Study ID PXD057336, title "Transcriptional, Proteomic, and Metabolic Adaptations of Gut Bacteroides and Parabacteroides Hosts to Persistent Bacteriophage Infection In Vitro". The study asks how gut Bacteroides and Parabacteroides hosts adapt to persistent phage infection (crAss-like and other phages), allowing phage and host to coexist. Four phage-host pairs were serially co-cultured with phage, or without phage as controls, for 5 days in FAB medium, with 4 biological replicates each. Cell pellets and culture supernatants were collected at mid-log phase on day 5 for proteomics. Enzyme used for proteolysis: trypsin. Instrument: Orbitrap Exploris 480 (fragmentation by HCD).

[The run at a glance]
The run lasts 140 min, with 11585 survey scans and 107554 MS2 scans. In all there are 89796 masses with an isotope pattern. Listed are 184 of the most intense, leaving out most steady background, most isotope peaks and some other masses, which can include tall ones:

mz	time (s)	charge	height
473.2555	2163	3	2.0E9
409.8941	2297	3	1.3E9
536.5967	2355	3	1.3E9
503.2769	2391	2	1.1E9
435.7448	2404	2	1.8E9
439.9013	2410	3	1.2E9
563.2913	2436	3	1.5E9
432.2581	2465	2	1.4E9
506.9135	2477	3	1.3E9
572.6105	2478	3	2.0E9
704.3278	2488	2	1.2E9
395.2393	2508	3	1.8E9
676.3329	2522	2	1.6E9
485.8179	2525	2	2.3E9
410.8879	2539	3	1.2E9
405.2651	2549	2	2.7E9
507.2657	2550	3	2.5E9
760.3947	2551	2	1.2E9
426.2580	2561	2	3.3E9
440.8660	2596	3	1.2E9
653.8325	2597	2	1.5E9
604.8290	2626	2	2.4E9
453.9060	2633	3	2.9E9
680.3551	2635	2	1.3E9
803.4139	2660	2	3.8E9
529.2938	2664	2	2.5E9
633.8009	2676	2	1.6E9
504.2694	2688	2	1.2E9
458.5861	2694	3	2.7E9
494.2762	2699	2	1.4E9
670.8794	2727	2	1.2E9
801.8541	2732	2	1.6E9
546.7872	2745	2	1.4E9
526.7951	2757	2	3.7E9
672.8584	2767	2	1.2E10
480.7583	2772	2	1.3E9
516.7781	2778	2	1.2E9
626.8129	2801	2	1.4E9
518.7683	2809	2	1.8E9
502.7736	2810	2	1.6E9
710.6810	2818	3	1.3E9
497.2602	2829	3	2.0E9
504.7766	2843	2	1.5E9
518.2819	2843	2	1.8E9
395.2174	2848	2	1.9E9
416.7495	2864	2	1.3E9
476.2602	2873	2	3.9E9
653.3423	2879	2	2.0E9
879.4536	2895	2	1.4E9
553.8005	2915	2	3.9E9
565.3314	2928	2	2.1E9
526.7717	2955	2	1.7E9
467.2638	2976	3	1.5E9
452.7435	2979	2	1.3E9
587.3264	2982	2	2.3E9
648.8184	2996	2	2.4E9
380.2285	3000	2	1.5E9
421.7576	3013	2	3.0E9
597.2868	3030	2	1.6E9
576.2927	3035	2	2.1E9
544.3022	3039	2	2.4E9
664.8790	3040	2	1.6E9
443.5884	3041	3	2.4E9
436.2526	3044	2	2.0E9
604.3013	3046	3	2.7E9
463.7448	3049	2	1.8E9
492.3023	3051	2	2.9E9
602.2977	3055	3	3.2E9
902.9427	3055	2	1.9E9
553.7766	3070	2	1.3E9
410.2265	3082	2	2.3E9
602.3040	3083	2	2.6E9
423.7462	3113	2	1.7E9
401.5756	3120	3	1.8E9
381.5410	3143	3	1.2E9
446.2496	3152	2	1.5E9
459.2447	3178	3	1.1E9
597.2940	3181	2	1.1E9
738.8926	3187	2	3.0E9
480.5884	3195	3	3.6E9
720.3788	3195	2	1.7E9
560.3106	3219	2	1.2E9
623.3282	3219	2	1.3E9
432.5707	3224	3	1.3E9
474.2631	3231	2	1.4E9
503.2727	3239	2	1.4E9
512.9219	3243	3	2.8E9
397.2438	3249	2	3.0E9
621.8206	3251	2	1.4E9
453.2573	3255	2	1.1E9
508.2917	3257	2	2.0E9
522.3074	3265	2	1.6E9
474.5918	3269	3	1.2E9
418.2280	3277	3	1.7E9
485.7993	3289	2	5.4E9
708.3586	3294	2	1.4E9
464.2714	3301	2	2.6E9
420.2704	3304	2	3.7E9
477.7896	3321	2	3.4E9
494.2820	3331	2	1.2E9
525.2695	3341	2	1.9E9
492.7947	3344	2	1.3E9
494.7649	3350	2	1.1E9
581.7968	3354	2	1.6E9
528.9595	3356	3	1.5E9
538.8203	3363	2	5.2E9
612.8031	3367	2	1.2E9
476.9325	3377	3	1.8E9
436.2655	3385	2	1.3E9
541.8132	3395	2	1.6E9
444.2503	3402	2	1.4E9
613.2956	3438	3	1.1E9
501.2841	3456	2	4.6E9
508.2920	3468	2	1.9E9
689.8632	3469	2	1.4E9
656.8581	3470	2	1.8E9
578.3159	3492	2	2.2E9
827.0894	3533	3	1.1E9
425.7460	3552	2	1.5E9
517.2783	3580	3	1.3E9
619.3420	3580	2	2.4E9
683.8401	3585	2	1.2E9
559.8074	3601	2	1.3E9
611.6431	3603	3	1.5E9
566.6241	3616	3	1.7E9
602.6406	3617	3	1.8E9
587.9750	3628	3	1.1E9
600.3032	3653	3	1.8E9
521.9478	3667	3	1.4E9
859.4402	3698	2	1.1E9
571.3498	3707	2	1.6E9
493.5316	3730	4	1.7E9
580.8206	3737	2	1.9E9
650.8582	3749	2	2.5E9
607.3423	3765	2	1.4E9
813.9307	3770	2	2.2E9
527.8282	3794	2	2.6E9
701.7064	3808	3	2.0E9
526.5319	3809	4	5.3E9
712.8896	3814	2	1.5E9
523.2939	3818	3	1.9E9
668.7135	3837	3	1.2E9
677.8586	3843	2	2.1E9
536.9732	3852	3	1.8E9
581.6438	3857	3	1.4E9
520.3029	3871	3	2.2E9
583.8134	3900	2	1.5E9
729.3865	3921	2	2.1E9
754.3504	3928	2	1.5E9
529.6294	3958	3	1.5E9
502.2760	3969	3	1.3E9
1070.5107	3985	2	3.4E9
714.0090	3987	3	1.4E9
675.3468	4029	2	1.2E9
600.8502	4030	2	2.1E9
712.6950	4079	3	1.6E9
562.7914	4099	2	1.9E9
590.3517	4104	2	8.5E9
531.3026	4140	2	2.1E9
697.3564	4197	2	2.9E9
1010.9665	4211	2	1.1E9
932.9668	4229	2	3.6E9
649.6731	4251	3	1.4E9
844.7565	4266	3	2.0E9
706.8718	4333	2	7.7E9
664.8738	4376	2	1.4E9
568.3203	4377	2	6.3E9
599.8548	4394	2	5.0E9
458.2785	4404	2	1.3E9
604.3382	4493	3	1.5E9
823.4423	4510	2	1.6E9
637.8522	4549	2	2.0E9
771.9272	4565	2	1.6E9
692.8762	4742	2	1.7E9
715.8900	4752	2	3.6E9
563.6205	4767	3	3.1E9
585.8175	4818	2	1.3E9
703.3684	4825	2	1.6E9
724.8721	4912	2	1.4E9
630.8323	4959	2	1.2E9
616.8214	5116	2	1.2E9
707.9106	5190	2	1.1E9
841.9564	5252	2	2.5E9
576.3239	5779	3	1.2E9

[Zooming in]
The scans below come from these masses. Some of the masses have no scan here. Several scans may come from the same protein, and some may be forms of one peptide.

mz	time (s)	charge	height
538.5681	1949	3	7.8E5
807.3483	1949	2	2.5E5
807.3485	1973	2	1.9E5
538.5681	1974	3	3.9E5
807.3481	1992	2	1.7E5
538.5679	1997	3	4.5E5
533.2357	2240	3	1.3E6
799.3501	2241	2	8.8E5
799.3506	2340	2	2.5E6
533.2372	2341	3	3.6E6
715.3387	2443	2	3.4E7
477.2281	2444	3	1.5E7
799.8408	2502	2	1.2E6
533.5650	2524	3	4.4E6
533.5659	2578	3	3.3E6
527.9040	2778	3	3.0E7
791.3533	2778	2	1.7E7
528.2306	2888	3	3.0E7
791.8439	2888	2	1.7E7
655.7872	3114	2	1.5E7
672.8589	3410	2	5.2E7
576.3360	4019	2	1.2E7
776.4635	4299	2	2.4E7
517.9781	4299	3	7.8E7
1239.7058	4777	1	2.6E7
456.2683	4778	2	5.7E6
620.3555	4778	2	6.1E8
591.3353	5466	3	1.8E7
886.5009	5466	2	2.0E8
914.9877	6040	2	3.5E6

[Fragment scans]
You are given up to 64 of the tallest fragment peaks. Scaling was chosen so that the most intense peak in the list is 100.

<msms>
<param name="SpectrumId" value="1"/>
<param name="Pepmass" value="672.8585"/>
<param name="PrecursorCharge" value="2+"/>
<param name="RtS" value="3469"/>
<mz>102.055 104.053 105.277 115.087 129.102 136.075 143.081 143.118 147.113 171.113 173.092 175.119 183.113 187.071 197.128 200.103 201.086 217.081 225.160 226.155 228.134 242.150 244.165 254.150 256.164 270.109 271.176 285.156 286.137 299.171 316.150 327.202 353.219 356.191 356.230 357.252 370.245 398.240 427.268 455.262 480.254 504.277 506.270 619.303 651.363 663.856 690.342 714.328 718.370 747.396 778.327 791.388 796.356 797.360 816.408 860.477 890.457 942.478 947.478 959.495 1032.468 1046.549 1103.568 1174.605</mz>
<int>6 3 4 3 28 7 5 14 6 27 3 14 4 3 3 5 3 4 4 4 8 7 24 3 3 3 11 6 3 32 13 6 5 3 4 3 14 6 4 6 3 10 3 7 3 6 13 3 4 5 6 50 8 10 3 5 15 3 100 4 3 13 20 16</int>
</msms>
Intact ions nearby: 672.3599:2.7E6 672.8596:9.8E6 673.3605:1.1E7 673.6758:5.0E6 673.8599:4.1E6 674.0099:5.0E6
Marked peaks:
mz,ion
175.12,y1
504.28,y4
619.30,y5
690.34,y6
791.39,y7
890.46,y8
947.48,y9
1046.55,y10
1103.57,y11
1174.61,y12
171.11,b2
242.15,b3
299.17,b4
398.24,b5
455.26,b6
143.12,a2
271.18,a4
370.25,a5
427.27,a6
663.86,parent-18^2
115.09,internal AA-28
143.08,internal AA
173.09,internal TA
187.07,internal AD
200.10,internal AAG
217.08,internal DT
228.13,internal AGV
256.16,internal VGV
285.16,internal AGVG
Putative peptide: VAAGVGVTADTLDR
Estimated probability: 99%
From: Inosine-5'-monophosphate dehydrogenase (guaB, A0A3E4KQ92, Bacteroides intestinalis)

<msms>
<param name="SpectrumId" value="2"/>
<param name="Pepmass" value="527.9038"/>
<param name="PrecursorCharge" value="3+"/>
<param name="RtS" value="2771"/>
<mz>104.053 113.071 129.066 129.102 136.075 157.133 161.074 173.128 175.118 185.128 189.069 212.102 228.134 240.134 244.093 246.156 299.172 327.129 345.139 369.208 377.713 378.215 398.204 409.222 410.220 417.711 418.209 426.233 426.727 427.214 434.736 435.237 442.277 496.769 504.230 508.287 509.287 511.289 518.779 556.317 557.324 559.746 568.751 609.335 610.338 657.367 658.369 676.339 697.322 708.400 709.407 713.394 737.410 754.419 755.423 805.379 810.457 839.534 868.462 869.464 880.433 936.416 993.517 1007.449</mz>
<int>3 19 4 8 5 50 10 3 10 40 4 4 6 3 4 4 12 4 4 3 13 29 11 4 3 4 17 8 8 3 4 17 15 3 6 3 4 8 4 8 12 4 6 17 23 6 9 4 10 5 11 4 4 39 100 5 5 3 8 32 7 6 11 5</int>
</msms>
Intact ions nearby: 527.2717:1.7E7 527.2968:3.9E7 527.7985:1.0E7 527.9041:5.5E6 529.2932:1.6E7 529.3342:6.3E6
Marked peaks:
mz,ion
175.12,y1
676.34,y6
805.38,y7
936.42,y8
1007.45,y9
504.23,y9^2
568.75,y10^2
697.32,y13^2
189.07,b2
559.75,y10-18^2
161.07,a2
104.05,imm M
Putative peptide: GMGSLEAMENGSKDR
Estimated probability: 90%
From: Inosine-5'-monophosphate dehydrogenase (guaB, A0A3E4KQ92, Bacteroides intestinalis)
Probably mixed in: ALNPTNPVAR, 2+, precursor 526.80. Ions: b2 185.13, y2 246.16, b3 299.17, y4 442.28, y5 556.32, y6 657.37, y7 754.42, y8 868.46

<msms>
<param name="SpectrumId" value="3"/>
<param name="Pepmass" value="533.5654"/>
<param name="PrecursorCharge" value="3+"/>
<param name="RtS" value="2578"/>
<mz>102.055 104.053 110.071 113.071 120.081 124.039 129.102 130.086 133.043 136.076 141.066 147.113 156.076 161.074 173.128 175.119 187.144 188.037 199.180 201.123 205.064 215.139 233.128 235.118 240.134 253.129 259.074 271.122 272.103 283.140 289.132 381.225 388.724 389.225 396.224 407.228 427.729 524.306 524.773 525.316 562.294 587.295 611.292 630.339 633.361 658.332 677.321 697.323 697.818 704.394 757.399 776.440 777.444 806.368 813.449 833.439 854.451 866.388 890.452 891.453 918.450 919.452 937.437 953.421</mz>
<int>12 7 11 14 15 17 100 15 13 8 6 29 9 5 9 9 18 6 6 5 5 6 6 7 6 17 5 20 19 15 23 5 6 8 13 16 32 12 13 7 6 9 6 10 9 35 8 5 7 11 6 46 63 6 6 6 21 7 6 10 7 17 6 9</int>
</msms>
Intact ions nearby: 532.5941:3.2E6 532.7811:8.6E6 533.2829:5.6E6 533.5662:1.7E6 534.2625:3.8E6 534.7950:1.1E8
Marked peaks:
mz,ion
175.12,y1
562.29,y5
677.32,y6
806.37,y7
697.82,y13^2
205.06,b2
141.07,b2-64
102.06,imm E
104.05,imm M
Putative peptide: GM[+15.9949]GSLEAMEN[+0.9840]GSKDR
Estimated probability: 65%
From: Inosine-5'-monophosphate dehydrogenase (guaB, A0A3E4KQ92, Bacteroides intestinalis), if the peptide is right

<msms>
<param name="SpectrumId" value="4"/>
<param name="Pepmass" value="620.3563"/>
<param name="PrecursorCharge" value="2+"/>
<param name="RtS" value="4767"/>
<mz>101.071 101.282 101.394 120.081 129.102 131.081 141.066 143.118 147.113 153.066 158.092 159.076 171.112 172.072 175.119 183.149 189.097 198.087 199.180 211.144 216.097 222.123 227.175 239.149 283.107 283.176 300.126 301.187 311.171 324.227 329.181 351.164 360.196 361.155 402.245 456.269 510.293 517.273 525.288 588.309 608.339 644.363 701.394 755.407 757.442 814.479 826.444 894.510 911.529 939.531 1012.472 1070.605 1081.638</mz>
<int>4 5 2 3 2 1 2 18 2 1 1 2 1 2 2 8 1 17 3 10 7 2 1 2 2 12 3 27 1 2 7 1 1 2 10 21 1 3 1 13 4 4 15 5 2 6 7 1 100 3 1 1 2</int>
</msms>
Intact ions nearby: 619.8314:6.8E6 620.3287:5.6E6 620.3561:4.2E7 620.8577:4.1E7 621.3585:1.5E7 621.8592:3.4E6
Marked peaks:
mz,ion
175.12,y1
402.25,y4
517.27,y5
588.31,y6
701.39,y7
814.48,y8
911.53,y9
456.27,y9^2
1081.64,y11
159.08,b2
216.10,b3
329.18,b4
158.09,y1-17
894.51,y9-17
141.07,b2-18
198.09,b3-18
311.17,b4-18
131.08,a2
301.19,a4
143.12,internal GI-28
171.11,internal GI
183.15,internal IP-28
199.18,internal LI-28
211.14,internal IP
227.18,internal LI
324.23,internal IPL
510.29,internal PLIAD
Putative peptide: GTGIPLIADGGLR
Estimated probability: 99%
From: Inosine-5'-monophosphate dehydrogenase (guaB, A0A3E4KQ92, Bacteroides intestinalis)
Probably mixed in: GNQLAFGSFGIK, 2+, precursor 619.83. Ions: y1 147.11, b2 172.07, y6 608.34, y7 755.41, y8 826.44, y9 939.53

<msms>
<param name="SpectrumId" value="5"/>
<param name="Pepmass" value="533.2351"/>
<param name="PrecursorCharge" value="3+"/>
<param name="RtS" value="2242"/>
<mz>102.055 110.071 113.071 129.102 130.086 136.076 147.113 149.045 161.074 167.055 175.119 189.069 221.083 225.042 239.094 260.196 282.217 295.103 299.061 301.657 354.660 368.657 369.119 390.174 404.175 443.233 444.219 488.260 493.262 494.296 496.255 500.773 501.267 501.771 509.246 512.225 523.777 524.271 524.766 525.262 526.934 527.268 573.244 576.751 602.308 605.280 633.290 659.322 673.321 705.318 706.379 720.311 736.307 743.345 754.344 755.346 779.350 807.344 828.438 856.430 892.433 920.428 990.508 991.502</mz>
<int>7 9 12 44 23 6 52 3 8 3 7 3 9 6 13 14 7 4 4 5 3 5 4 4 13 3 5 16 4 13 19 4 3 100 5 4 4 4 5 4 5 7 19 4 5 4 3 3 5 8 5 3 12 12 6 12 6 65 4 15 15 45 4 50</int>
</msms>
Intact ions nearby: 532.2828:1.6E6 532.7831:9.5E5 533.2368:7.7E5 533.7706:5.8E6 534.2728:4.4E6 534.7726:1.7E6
Relative to scan 2, the neutral mass is about 15.99 Da heavier. The peaks in common include that scan's b2 and y1. Shifted by that mass, divided by the ion's charge: that scan's y9^2 to 512.23, y10^2 to 576.75, y13^2 to 705.32.
Marked peaks:
mz,ion
175.12,y1
512.23,y9^2
576.75,y10^2
633.29,y11^2
705.32,y13^2
189.07,b2
673.32,y13-64^2
161.07,a2
102.06,imm E
Putative peptide: GMGSLEAM[+15.9949]ENGSKDR
Estimated probability: 90%
From: Inosine-5'-monophosphate dehydrogenase (guaB, A0A3E4KQ92, Bacteroides intestinalis)
Probably mixed in: M[+15.9949]GRPDYAIK, 2+, precursor 533.77. Ions: y1 147.11, y2 260.20, y4 494.30, b5 573.24, y6 706.38, b6 736.31, b7 807.34, b8 920.43

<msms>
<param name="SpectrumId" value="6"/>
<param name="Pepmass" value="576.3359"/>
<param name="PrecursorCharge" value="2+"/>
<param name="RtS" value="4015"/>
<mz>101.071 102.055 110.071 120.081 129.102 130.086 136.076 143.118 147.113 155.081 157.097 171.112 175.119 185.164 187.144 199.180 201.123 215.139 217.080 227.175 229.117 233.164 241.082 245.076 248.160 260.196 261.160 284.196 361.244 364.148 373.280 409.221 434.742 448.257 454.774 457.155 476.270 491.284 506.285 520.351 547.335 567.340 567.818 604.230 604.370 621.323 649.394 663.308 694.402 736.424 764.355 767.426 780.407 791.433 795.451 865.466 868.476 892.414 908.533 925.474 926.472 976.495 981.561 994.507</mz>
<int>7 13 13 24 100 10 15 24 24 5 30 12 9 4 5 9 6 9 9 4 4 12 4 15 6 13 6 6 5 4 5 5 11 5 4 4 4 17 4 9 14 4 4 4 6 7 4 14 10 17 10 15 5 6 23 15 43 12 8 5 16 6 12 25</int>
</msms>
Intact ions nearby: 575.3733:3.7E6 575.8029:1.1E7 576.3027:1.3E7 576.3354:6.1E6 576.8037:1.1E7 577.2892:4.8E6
Marked peaks:
mz,ion
147.11,y1
248.16,y2
361.24,y3
476.27,y4
604.37,y5
767.43,y6
868.48,y7
434.74,y7^2
981.56,y8
491.28,y8^2
171.11,b2
284.20,b3
791.43,b7
129.10,y1-18
130.09,y1-17
143.12,a2
567.82,parent-17^2
136.08,imm Y
Putative peptide: GLITYKDITK
Estimated probability: 99%
From: Inosine-5'-monophosphate dehydrogenase (guaB, A0A3E4KQ92, Bacteroides intestinalis)

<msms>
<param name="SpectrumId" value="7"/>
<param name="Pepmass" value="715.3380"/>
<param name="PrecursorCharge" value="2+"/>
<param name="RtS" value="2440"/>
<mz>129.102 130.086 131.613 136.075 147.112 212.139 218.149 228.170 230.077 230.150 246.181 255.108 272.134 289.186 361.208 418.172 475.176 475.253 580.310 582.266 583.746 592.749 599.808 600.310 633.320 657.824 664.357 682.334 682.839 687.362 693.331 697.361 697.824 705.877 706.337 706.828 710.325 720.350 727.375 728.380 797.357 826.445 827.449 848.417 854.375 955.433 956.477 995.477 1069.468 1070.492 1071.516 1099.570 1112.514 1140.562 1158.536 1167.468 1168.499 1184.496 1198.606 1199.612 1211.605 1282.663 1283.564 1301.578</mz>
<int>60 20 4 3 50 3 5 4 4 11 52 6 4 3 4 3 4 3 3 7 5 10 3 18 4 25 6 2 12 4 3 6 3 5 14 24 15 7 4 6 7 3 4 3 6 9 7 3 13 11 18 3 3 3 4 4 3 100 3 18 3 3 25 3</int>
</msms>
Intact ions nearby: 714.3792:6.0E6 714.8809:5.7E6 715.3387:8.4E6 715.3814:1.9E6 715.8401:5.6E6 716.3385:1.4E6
Marked peaks:
mz,ion
147.11,y1
246.18,y2
361.21,y3
475.25,y4
633.32,y6
720.35,y7
848.42,y8
995.48,y9
1158.54,y10
657.82,y11^2
272.13,b2
582.27,b4
710.33,b5
797.36,b6
854.38,b7
955.43,b8
1069.47,b9
1184.50,b10
592.75,b10^2
1283.56,b11
129.10,y1-18
130.09,y1-17
228.17,y2-18
255.11,b2-17
418.17,b3-17
1167.47,b10-17
583.75,b10-18^2
682.33,a5
706.34,parent-18^2
706.83,parent-17^2
230.08,internal ND
136.08,imm Y
Putative peptide: DRYFQSGTNDVK
Estimated probability: 99%
From: Inosine-5'-monophosphate dehydrogenase (guaB, A0A3E4KQ92, Bacteroides intestinalis)
Probably mixed in: TKKDEVFAGYAAK, 2+, precursor 714.38. Ions: y2 218.15, b2 230.15, y3 289.19, y6 580.31, y7 727.38, y8 826.45, y11 1198.61

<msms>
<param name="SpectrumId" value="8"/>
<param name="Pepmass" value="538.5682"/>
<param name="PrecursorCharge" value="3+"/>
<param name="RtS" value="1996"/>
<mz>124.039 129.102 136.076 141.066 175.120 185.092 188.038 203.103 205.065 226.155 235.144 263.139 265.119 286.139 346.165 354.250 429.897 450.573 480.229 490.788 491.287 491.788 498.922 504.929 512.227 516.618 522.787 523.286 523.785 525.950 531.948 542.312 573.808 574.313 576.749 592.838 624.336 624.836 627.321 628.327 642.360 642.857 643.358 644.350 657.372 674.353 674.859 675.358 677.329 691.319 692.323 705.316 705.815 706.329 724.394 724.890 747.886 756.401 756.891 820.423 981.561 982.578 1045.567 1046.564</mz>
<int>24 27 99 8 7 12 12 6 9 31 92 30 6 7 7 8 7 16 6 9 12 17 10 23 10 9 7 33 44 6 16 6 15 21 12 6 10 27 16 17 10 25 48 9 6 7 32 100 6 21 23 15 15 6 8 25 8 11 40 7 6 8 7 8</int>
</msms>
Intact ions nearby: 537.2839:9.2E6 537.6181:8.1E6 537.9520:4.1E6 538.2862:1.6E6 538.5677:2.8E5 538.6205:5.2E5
Relative to scan 5, the neutral mass is about 16.00 Da heavier. Shared peaks include scan 5's y1, y9^2, y10^2 and y13^2. Moved by the same mass: scan 5's b2 to 205.07.
Marked peaks:
mz,ion
175.12,y1
512.23,y9^2
576.75,y10^2
705.32,y13^2
205.07,b2
480.23,y9-64^2
141.07,b2-64
705.82,y13^2 iso1
Putative peptide: GM[+15.9949]GSLEAM[+15.9949]ENGSKDR
Estimated probability: 90%
From: Inosine-5'-monophosphate dehydrogenase (guaB, A0A3E4KQ92, Bacteroides intestinalis)

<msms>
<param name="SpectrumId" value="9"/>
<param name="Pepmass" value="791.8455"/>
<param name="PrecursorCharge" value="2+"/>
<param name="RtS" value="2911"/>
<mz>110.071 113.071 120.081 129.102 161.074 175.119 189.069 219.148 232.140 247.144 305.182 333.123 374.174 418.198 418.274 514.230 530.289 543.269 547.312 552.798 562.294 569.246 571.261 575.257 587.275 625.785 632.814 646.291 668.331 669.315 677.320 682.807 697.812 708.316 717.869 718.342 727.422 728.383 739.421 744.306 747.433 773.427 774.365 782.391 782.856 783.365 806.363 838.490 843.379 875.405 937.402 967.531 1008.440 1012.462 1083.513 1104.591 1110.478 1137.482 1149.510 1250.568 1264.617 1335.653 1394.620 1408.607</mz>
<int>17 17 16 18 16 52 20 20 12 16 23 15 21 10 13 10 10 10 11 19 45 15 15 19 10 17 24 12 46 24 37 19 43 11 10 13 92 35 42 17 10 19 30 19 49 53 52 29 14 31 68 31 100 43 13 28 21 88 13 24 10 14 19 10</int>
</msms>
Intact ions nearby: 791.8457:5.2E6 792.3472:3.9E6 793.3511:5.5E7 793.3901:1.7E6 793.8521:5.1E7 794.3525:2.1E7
Compared with scan 2, the neutral mass is about 0.99 Da heavier. Shared peaks include that scan's b2 and y1. Moved by the same mass, divided by the ion's charge: that scan's y6 to 677.32, y7 to 806.36, y8 to 937.40, y9 to 1008.44, y10^2 to 569.25.
Marked peaks:
mz,ion
175.12,y1
562.29,y5
677.32,y6
806.36,y7
937.40,y8
1008.44,y9
1137.48,y10
569.25,y10^2
1250.57,y11
625.79,y11^2
1394.62,y13
697.81,y13^2
189.07,b2
333.12,b4
646.29,b7
161.07,a2
Putative peptide: GMGSLEAMEN[+0.9840]GSKDR
Estimated probability: 99%
From: Inosine-5'-monophosphate dehydrogenase (guaB, A0A3E4KQ92, Bacteroides intestinalis)

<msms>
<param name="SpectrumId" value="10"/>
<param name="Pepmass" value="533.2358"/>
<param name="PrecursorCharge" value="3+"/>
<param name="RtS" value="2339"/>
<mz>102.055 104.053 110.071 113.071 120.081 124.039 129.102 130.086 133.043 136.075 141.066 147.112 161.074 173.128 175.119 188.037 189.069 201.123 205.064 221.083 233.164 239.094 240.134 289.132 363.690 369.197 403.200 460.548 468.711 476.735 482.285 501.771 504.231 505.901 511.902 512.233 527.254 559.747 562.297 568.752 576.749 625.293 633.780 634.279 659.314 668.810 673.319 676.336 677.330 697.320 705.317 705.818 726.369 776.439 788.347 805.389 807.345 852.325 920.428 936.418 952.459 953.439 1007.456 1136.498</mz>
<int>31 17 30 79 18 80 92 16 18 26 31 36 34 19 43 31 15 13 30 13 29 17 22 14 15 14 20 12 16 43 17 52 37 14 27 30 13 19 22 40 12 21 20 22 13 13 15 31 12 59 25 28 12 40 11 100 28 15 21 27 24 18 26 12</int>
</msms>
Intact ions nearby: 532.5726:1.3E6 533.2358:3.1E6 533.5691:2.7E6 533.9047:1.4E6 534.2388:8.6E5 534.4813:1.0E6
Against scan 8, the neutral mass is about 16.00 Da lighter. The peaks in common include scan 8's b2 and y1. Moved by the same mass, divided by the ion's charge: that scan's y9^2 to 504.23, y10^2 to 568.75, y13^2 to 697.32.
Marked peaks:
mz,ion
175.12,y1
562.30,y5
676.34,y6
936.42,y8
468.71,y8^2
1007.46,y9
504.23,y9^2
1136.50,y10
568.75,y10^2
625.29,y11^2
668.81,y12^2
697.32,y13^2
205.06,b2
659.31,y6-17
788.35,y7-17
559.75,y10-18^2
141.07,b2-64
511.90,parent-64^3
102.06,imm E
104.05,imm M
512.23,parent-64^3 iso1
Putative peptide: GM[+15.9949]GSLEAMENGSKDR
Estimated probability: 99%
From: Inosine-5'-monophosphate dehydrogenase (guaB, A0A3E4KQ92, Bacteroides intestinalis)

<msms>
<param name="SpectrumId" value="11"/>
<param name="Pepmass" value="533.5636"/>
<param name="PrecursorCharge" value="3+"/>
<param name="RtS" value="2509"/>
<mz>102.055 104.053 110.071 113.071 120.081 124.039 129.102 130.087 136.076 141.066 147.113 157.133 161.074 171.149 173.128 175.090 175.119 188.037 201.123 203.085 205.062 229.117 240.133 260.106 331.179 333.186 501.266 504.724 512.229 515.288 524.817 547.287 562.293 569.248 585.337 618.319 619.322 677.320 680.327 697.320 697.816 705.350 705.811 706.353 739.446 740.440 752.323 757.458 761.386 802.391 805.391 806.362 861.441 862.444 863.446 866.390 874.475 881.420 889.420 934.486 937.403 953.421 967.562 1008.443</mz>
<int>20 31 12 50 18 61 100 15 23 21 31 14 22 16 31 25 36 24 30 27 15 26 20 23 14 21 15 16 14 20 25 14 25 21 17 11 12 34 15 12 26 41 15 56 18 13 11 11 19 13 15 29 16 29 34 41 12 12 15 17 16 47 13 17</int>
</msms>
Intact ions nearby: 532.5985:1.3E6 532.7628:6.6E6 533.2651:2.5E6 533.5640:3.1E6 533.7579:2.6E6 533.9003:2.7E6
Relative to scan 10, the neutral mass is about 0.98 Da heavier. The peaks in common include that scan's b2, y1 and y5. Shifted by that mass, divided by the ion's charge: scan 10's y6 to 677.32, y8 to 937.40, y9 to 1008.44, y9^2 to 504.72, y10^2 to 569.25.
Marked peaks:
mz,ion
175.12,y1
562.29,y5
677.32,y6
806.36,y7
937.40,y8
1008.44,y9
504.72,y9^2
569.25,y10^2
697.82,y13^2
205.06,b2
141.07,b2-64
512.23,parent-64^3
102.06,imm E
104.05,imm M
Putative peptide: GM[+15.9949]GSLEAMEN[+0.9840]GSKDR
Estimated probability: 99%
From: Inosine-5'-monophosphate dehydrogenase (guaB, A0A3E4KQ92, Bacteroides intestinalis)

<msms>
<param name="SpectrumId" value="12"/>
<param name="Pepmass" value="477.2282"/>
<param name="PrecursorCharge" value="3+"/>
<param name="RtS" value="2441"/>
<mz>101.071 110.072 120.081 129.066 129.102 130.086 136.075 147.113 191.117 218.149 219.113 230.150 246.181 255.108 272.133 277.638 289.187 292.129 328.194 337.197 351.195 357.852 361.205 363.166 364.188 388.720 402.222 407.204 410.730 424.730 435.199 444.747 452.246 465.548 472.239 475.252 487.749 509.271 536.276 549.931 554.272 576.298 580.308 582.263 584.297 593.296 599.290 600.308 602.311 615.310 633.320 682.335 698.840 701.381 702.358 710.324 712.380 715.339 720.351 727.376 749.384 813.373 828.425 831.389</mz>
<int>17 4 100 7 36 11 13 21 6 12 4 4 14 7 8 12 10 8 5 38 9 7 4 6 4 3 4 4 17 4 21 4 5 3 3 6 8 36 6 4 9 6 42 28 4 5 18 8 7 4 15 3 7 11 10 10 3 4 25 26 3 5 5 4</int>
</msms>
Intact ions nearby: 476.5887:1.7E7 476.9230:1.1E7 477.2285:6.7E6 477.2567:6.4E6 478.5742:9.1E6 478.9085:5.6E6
Same neutral mass as scan 7, in a different charge state and at about the same time. Recurring here: scan 7's b4, b5, y1, y2, y3, y4, y6 and y7.
Marked peaks:
mz,ion
147.11,y1
246.18,y2
361.21,y3
475.25,y4
576.30,y5
633.32,y6
720.35,y7
272.13,b2
435.20,b3
582.26,b4
710.32,b5
129.10,y1-18
130.09,y1-17
615.31,y6-18
831.39,y8-17
255.11,b2-17
407.20,a3
554.27,a4
715.34,parent^2
363.17,internal FQS
101.07,imm Q
120.08,imm F
136.08,imm Y
Putative peptide: DRYFQSGTNDVK
Estimated probability: 99%
From: Inosine-5'-monophosphate dehydrogenase (guaB, A0A3E4KQ92, Bacteroides intestinalis)
Probably mixed in: TKKDEVFAGYAAK, 3+, precursor 476.59. Ions: y2 218.15, b2 230.15, y3 289.19, y5 509.27, y6 580.31, b5 602.31, b6 701.38, y7 727.38

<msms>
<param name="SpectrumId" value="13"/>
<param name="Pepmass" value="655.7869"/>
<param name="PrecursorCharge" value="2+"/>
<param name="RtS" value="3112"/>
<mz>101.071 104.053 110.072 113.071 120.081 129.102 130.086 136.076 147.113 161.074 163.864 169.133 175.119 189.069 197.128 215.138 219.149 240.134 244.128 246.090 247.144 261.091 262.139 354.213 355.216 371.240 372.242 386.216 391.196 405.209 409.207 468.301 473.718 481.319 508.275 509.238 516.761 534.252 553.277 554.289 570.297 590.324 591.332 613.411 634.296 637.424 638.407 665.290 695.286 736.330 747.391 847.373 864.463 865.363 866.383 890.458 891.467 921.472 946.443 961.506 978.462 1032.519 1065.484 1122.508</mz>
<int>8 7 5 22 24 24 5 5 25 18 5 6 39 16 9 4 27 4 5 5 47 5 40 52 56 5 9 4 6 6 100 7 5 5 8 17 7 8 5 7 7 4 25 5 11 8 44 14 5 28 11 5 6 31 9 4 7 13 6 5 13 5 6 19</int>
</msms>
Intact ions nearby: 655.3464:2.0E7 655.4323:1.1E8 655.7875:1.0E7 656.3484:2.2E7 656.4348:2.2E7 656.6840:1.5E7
Relative to scan 2, the neutral mass is about 271.13 Da lighter. Shared peaks include scan 2's b2. Shifted by that mass: scan 2's y6 to 405.21 (y4 here), y7 to 534.25 (y5 here), y8 to 665.29 (y6 here), y9 to 736.33 (y7 here).
Marked peaks:
mz,ion
147.11,y1
405.21,y4
534.25,y5
665.29,y6
736.33,y7
865.36,y8
978.46,y9
1065.48,y10
1122.51,y11
189.07,b2
246.09,b3
129.10,y1-18
130.09,y1-17
161.07,a2
104.05,imm M
Putative peptide: GMGSLEAMENGSK
Estimated probability: 99%
From: Inosine-5'-monophosphate dehydrogenase (guaB, A0A3E4KQ92, Bacteroides intestinalis)

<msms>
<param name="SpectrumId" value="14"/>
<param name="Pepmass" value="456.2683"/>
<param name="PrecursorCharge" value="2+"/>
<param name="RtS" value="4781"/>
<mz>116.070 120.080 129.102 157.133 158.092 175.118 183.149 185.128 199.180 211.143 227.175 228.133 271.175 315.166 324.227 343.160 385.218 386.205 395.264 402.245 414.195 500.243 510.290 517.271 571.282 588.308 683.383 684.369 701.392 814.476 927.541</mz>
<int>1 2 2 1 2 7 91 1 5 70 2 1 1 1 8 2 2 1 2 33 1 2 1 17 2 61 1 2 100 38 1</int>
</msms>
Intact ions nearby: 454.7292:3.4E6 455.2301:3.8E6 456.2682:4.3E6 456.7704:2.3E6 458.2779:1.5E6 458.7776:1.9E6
Against scan 4, the neutral mass is about 328.18 Da lighter. The two peak together, so the shorter may have broken off the longer in the ion source. The peaks in common include that scan's y1, y4, y5, y6, y7 and y8.
Marked peaks:
mz,ion
175.12,y1
402.25,y4
517.27,y5
588.31,y6
701.39,y7
814.48,y8
211.14,b2
324.23,b3
395.26,b4
510.29,b5
158.09,y1-17
271.18,y2-17
385.22,y4-17
500.24,y5-17
571.28,y6-17
683.38,y7-18
684.37,y7-17
183.15,a2
157.13,internal IA-28
185.13,internal IA
199.18,internal LI-28
227.18,internal LI
228.13,internal GGL
343.16,internal DGGL
Putative peptide: PLIADGGLR
Estimated probability: 99%
From: Inosine-5'-monophosphate dehydrogenase (guaB, A0A3E4KQ92, Bacteroides intestinalis)

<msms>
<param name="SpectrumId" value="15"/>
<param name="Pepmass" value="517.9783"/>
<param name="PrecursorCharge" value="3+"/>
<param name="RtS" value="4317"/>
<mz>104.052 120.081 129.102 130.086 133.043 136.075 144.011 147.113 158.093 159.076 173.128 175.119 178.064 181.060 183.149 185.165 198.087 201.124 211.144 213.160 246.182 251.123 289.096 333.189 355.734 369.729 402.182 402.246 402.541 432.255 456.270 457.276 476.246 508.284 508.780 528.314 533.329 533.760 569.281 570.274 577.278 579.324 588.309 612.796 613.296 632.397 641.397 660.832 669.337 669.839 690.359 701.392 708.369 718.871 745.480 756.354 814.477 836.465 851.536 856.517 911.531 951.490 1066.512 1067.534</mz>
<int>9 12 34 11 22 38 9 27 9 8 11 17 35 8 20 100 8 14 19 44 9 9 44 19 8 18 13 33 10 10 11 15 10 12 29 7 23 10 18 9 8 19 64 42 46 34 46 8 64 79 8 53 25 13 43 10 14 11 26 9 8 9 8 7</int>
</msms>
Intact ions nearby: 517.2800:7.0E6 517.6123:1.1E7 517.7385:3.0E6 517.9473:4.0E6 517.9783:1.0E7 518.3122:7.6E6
Compared with scan 4, the neutral mass is about 312.22 Da heavier. Recurring here: scan 4's y1, y4, y6, y7, y8, y9 and y9^2. Moved by the same mass: scan 4's b3 to 528.31 (b6 here), b4 to 641.40 (b7 here).
Marked peaks:
mz,ion
175.12,y1
402.25,y4
588.31,y6
701.39,y7
814.48,y8
911.53,y9
456.27,y9^2
528.31,b6
641.40,b7
369.73,b8^2
851.54,b9
158.09,y1-17
Putative peptide: ALKGTGIPLIADGGLR
Estimated probability: 90%
From: Inosine-5'-monophosphate dehydrogenase (guaB, A0A3E4KQ92, Bacteroides intestinalis)
Probably mixed in: LVLSADDKEFVGTR, 3+, precursor 517.28. Ions: b2 213.16, y3 333.19, y4 432.26, y5 579.32, y6 708.37, y7 836.47, y8 951.49, y9 1066.51

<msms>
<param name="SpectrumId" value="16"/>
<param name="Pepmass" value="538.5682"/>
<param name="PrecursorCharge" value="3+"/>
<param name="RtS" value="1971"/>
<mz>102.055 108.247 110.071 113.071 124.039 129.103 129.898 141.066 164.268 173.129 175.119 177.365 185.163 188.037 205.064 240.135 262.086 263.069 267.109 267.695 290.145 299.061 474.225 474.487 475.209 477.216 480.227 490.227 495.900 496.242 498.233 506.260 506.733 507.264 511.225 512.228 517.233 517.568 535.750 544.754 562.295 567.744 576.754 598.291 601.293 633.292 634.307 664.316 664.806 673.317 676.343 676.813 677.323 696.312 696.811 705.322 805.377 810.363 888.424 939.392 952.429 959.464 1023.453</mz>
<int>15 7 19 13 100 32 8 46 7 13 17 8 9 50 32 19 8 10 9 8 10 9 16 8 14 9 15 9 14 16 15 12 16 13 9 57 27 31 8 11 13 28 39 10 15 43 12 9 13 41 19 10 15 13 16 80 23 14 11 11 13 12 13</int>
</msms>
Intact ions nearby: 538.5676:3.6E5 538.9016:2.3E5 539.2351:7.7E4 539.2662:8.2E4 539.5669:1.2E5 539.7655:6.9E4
Same precursor as scan 8 and at about the same time. The peaks in common include scan 8's b2, y1, y9^2, y10^2 and y13^2.
Marked peaks:
mz,ion
175.12,y1
290.15,y2
562.30,y5
676.34,y6
805.38,y7
952.43,y8
1023.45,y9
512.23,y9^2
576.75,y10^2
633.29,y11^2
676.81,y12^2
705.32,y13^2
205.06,b2
262.09,b3
888.42,y8-64
480.23,y9-64^2
544.75,y10-64^2
567.74,y10-18^2
601.29,y11-64^2
673.32,y13-64^2
696.31,y13-18^2
696.81,y13-17^2
141.07,b2-64
517.23,parent-64^3
102.06,imm E
517.57,parent-64^3 iso1
Putative peptide: GM[+15.9949]GSLEAM[+15.9949]ENGSKDR
Estimated probability: 99%
From: Inosine-5'-monophosphate dehydrogenase (guaB, A0A3E4KQ92, Bacteroides intestinalis)

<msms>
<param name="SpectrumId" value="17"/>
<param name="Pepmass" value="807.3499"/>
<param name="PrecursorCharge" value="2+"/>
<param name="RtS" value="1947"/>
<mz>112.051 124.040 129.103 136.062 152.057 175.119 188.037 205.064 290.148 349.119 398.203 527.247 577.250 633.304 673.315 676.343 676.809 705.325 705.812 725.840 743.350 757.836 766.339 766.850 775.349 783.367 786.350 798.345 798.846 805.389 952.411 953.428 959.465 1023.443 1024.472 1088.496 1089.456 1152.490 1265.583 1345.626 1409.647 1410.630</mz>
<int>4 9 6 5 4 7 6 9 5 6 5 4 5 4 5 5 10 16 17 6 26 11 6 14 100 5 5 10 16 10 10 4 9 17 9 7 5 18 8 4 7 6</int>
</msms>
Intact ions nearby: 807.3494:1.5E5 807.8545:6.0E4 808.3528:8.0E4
Same neutral mass as scan 8, at another charge. Recurring here: that scan's b2, y1 and y13^2.
Marked peaks:
mz,ion
175.12,y1
290.15,y2
676.34,y6
805.39,y7
952.41,y8
1023.44,y9
1152.49,y10
1265.58,y11
633.30,y11^2
676.81,y12^2
1409.65,y13
705.33,y13^2
205.06,b2
349.12,b4
1088.50,y10-64
398.20,b5-64
527.25,b6-64
775.35,parent-64^2
798.35,parent-18^2
798.85,parent-17^2
Putative peptide: GM[+15.9949]GSLEAM[+15.9949]ENGSKDR
Estimated probability: 99%
From: Inosine-5'-monophosphate dehydrogenase (guaB, A0A3E4KQ92, Bacteroides intestinalis)

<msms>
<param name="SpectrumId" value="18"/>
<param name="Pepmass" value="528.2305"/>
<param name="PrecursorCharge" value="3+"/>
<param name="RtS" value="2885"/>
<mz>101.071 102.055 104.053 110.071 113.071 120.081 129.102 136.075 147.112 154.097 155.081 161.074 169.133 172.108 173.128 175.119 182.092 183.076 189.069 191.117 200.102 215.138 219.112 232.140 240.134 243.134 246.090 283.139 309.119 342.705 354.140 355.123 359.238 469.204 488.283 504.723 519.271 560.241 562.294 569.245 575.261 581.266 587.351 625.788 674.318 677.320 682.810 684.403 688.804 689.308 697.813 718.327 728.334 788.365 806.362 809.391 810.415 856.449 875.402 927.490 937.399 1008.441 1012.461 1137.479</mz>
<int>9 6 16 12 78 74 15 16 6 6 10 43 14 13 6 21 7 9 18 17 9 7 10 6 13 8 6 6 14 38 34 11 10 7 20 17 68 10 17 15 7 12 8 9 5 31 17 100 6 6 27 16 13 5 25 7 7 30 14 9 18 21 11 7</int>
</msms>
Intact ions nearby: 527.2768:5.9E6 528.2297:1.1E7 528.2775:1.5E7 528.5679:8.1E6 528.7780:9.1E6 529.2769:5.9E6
The same neutral mass as scan 9, at another charge and at about the same time. Shared peaks include that scan's y6, y7, y8, y9, y10, y10^2, y11^2 and y13^2.
Marked peaks:
mz,ion
175.12,y1
562.29,y5
677.32,y6
806.36,y7
937.40,y8
469.20,y8^2
1008.44,y9
504.72,y9^2
1137.48,y10
569.25,y10^2
625.79,y11^2
697.81,y13^2
189.07,b2
246.09,b3
560.24,y10-18^2
688.80,y13-18^2
161.07,a2
102.06,imm E
104.05,imm M
689.31,y13-18^2 iso1
Putative peptide: GMGSLEAMEN[+0.9840]GSKDR
Estimated probability: 99%
From: Inosine-5'-monophosphate dehydrogenase (guaB, A0A3E4KQ92, Bacteroides intestinalis)

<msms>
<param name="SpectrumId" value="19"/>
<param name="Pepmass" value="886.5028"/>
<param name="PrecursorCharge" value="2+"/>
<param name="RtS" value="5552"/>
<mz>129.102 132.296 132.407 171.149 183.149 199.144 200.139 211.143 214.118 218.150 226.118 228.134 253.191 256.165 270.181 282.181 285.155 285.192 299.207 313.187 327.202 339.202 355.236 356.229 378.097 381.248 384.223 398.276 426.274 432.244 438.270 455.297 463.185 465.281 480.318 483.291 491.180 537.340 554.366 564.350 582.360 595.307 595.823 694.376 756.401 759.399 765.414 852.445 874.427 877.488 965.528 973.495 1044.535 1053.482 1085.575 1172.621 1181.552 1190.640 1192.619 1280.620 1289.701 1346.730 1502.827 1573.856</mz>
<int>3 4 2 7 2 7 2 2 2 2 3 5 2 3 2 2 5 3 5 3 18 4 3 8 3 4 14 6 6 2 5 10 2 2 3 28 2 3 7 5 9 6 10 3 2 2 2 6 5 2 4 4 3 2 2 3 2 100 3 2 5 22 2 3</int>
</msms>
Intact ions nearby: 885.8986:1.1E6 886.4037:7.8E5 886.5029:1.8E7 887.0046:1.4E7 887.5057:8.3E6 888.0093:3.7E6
Marked peaks:
mz,ion
218.15,y2
432.24,y4
595.31,y5
694.38,y6
765.41,y7
852.45,y8
965.53,y9
1190.64,y11
595.82,y11^2
1289.70,y12
1346.73,y13
1502.83,y15
1573.86,y16
199.14,b2
270.18,b3
327.20,b4
426.27,b5
483.29,b6
582.36,b7
129.10,y1-18
200.14,y2-18
299.21,y3-18
1172.62,y11-18
465.28,b6-18
564.35,b7-18
171.15,a2
398.28,a5
455.30,a6
554.37,a7
877.49,parent-18^2
214.12,internal GVG
226.12,internal PQ
228.13,internal VAG
256.17,internal VGV
285.16,internal AGVG
313.19,internal GVGV
339.20,internal PQL
438.27,internal VPQL
Putative peptide: VVAGVGVPQLSAVYDVAK
Estimated probability: 99%
From: Inosine-5'-monophosphate dehydrogenase (guaB, A0A3E4KQ92, Bacteroides intestinalis)
Probably mixed in: M[+15.9949]DDIVQFDFPTDSPK, 2+, precursor 885.90. Ions: b3 378.10, b4 491.18, y9 1053.48, y10 1181.55, y11 1280.62

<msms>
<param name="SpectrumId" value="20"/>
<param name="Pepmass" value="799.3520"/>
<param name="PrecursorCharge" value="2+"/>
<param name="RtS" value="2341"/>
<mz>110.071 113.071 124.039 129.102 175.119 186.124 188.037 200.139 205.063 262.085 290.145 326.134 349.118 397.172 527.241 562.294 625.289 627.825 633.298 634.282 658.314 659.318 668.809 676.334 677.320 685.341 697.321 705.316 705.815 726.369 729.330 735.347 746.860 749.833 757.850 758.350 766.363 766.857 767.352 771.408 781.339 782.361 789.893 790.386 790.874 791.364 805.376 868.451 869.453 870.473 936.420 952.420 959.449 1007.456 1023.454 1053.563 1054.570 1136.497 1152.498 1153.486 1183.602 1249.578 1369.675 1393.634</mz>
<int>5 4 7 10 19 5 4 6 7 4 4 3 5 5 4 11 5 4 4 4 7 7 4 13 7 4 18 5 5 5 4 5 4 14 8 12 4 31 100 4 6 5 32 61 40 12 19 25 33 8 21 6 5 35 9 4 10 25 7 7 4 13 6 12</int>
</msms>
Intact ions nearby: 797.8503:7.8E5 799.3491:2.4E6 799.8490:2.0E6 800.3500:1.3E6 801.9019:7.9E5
The same neutral mass as scan 10, in a different charge state and at about the same time. The peaks in common include scan 10's y5, y6, y8, y9, y10, y11^2, y12^2 and y13^2.
Marked peaks:
mz,ion
175.12,y1
290.15,y2
562.29,y5
676.33,y6
805.38,y7
936.42,y8
1007.46,y9
1136.50,y10
1249.58,y11
625.29,y11^2
668.81,y12^2
1393.63,y13
697.32,y13^2
205.06,b2
262.09,b3
349.12,b4
527.24,b6-64
767.35,parent-64^2
Putative peptide: GM[+15.9949]GSLEAMENGSKDR
Estimated probability: 99%
From: Inosine-5'-monophosphate dehydrogenase (guaB, A0A3E4KQ92, Bacteroides intestinalis)

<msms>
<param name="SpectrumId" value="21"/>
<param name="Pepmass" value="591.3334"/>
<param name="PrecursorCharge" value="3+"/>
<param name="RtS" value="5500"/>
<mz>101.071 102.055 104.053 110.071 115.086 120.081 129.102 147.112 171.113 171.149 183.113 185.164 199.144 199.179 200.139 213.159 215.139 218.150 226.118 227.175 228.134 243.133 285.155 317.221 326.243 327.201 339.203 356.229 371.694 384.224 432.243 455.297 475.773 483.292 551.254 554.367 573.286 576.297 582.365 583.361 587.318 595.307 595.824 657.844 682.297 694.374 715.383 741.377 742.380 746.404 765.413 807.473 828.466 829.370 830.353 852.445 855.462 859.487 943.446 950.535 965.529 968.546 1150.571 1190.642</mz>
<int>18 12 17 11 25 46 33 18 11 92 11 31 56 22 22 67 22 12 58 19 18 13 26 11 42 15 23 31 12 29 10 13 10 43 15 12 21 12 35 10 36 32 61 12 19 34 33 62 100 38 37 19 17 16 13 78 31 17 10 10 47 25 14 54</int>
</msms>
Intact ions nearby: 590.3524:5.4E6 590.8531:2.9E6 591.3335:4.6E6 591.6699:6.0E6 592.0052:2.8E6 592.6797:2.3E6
Same neutral mass as scan 19, at another charge. The peaks in common include scan 19's y4, y5, y6, y7, y8, y9, y11 and y11^2.
Marked peaks:
mz,ion
147.11,y1
218.15,y2
317.22,y3
432.24,y4
595.31,y5
694.37,y6
765.41,y7
852.45,y8
965.53,y9
1190.64,y11
595.82,y11^2
199.14,b2
327.20,b4
483.29,b6
582.37,b7
807.47,b9
129.10,y1-18
200.14,y2-18
171.15,a2
455.30,a6
554.37,a7
228.13,internal VAG
285.16,internal AGVG
339.20,internal PQL
101.07,imm Q
Putative peptide: VVAGVGVPQLSAVYDVAK
Estimated probability: 99%
From: Inosine-5'-monophosphate dehydrogenase (guaB, A0A3E4KQ92, Bacteroides intestinalis)
Probably mixed in: HDANIMFLIQQANVR, 3+, precursor 590.64. Ions: b5 551.25, b6 682.30, y6 715.38, y7 828.47, b7 829.37

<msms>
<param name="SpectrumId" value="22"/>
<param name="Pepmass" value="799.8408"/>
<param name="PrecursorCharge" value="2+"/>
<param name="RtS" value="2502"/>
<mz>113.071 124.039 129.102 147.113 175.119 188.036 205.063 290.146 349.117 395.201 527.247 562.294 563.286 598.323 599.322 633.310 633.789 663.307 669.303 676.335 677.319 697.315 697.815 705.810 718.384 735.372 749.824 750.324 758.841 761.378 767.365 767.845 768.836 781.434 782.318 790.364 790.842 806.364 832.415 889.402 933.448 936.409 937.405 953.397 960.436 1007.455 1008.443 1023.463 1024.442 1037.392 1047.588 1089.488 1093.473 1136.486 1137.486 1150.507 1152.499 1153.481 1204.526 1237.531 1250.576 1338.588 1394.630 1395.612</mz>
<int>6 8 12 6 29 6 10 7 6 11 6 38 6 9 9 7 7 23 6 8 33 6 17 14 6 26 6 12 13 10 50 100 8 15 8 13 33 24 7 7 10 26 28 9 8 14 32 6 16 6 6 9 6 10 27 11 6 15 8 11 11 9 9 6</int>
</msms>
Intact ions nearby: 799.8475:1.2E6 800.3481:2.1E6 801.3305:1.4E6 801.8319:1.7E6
The same neutral mass as scan 11, in a different charge state and at about the same time. Shared peaks include that scan's b2, y1, y5, y6, y7, y8, y9 and y13^2.
Marked peaks:
mz,ion
175.12,y1
290.15,y2
562.29,y5
677.32,y6
806.36,y7
937.41,y8
1008.44,y9
1137.49,y10
1250.58,y11
669.30,y12^2
1394.63,y13
697.82,y13^2
205.06,b2
349.12,b4
1037.39,b10
527.25,b6-64
767.85,parent-64^2
790.84,parent-18^2
Putative peptide: GM[+15.9949]GSLEAMEN[+0.9840]GSKDR
Estimated probability: 99%
From: Inosine-5'-monophosphate dehydrogenase (guaB, A0A3E4KQ92, Bacteroides intestinalis)

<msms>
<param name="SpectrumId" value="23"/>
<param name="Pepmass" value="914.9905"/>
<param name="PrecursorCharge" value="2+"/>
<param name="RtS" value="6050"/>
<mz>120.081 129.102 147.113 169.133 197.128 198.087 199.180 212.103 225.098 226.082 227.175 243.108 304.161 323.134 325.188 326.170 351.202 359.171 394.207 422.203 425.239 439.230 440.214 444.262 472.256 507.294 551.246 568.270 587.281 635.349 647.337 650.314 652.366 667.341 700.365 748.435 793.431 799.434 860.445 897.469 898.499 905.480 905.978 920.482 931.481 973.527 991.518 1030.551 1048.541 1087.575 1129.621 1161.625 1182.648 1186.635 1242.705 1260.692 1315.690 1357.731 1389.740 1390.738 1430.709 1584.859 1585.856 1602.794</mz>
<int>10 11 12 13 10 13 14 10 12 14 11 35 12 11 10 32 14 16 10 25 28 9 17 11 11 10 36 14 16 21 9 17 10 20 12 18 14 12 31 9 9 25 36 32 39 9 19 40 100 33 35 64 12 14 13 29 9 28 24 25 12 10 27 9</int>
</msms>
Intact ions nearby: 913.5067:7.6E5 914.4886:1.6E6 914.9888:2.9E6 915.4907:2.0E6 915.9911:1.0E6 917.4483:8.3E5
Marked peaks:
mz,ion
147.11,y1
647.34,y7
931.48,y10
1030.55,y11
1129.62,y12
1242.71,y13
1357.73,y14
1584.86,y16
359.17,b3
472.26,b4
587.28,b5
700.37,b6
799.43,b7
898.50,b8
1182.65,b11
129.10,y1-18
444.26,a4
325.19,internal PNI
440.21,internal PNID
652.37,internal PNIDIV
120.08,imm F
Putative peptide: FPNIDIVVGNIATGEAAK
Estimated probability: 99%
From: Inosine-5'-monophosphate dehydrogenase (guaB, A0A3E4KQ92, Bacteroides intestinalis)
Probably mixed in: QNPVEVIGAGDIGAGVGFK, 2+, precursor 914.49. Ions: b2 243.11, y3 351.20, b4 439.23, y5 507.29, b5 568.27, y7 635.35, b6 667.34, y8 748.44, y10 920.48, y11 991.52, y12 1048.54, y13 1161.63, y14 1260.69, y15 1389.74, y17 1585.86

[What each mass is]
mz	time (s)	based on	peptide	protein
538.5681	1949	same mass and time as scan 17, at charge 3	GM[+15.9949]GSLEAM[+15.9949]ENGSKDR	guaB
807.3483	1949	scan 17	GM[+15.9949]GSLEAM[+15.9949]ENGSKDR	guaB
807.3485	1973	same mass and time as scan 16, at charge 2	GM[+15.9949]GSLEAM[+15.9949]ENGSKDR	guaB
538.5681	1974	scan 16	GM[+15.9949]GSLEAM[+15.9949]ENGSKDR	guaB
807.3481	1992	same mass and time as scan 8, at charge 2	GM[+15.9949]GSLEAM[+15.9949]ENGSKDR	guaB
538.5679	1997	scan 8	GM[+15.9949]GSLEAM[+15.9949]ENGSKDR	guaB
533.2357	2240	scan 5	GMGSLEAM[+15.9949]ENGSKDR	guaB
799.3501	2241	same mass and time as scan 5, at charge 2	GMGSLEAM[+15.9949]ENGSKDR	guaB
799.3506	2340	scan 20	GM[+15.9949]GSLEAMENGSKDR	guaB
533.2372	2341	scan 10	GM[+15.9949]GSLEAMENGSKDR	guaB
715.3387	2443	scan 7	DRYFQSGTNDVK	guaB
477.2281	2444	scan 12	DRYFQSGTNDVK	guaB
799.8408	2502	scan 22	GM[+15.9949]GSLEAMEN[+0.9840]GSKDR	guaB
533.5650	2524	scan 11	GM[+15.9949]GSLEAMEN[+0.9840]GSKDR	guaB
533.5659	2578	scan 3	GM[+15.9949]GSLEAMEN[+0.9840]GSKDR (uncertain)	guaB, if the peptide is right
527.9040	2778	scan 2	GMGSLEAMENGSKDR	guaB
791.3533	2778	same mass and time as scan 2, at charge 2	GMGSLEAMENGSKDR	guaB
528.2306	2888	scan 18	GMGSLEAMEN[+0.9840]GSKDR	guaB
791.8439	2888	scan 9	GMGSLEAMEN[+0.9840]GSKDR	guaB
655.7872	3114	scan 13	GMGSLEAMENGSK	guaB
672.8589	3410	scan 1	VAAGVGVTADTLDR	guaB
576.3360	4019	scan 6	GLITYKDITK	guaB
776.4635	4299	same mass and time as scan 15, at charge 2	ALKGTGIPLIADGGLR	guaB
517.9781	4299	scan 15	ALKGTGIPLIADGGLR	guaB
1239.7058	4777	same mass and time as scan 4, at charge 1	GTGIPLIADGGLR	guaB
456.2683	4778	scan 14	PLIADGGLR	guaB
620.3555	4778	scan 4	GTGIPLIADGGLR	guaB
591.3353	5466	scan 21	VVAGVGVPQLSAVYDVAK	guaB
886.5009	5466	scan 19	VVAGVGVPQLSAVYDVAK	guaB
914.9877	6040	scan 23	FPNIDIVVGNIATGEAAK	guaB

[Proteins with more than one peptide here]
- Scans 1, 2, 4, 5, 6, 7, 8, 9, 10, 11, 12, 13, 14, 15, 16, 17, 18, 19, 20, 21, 22 and 23: 10 peptides of Inosine-5'-monophosphate dehydrogenase (guaB, A0A3E4KQ92, Bacteroides intestinalis). These scans cover residues 197-206, 223-236, 271-288, 312-345 and 390-414 of its 491 residues. Scan 3 may belong here too.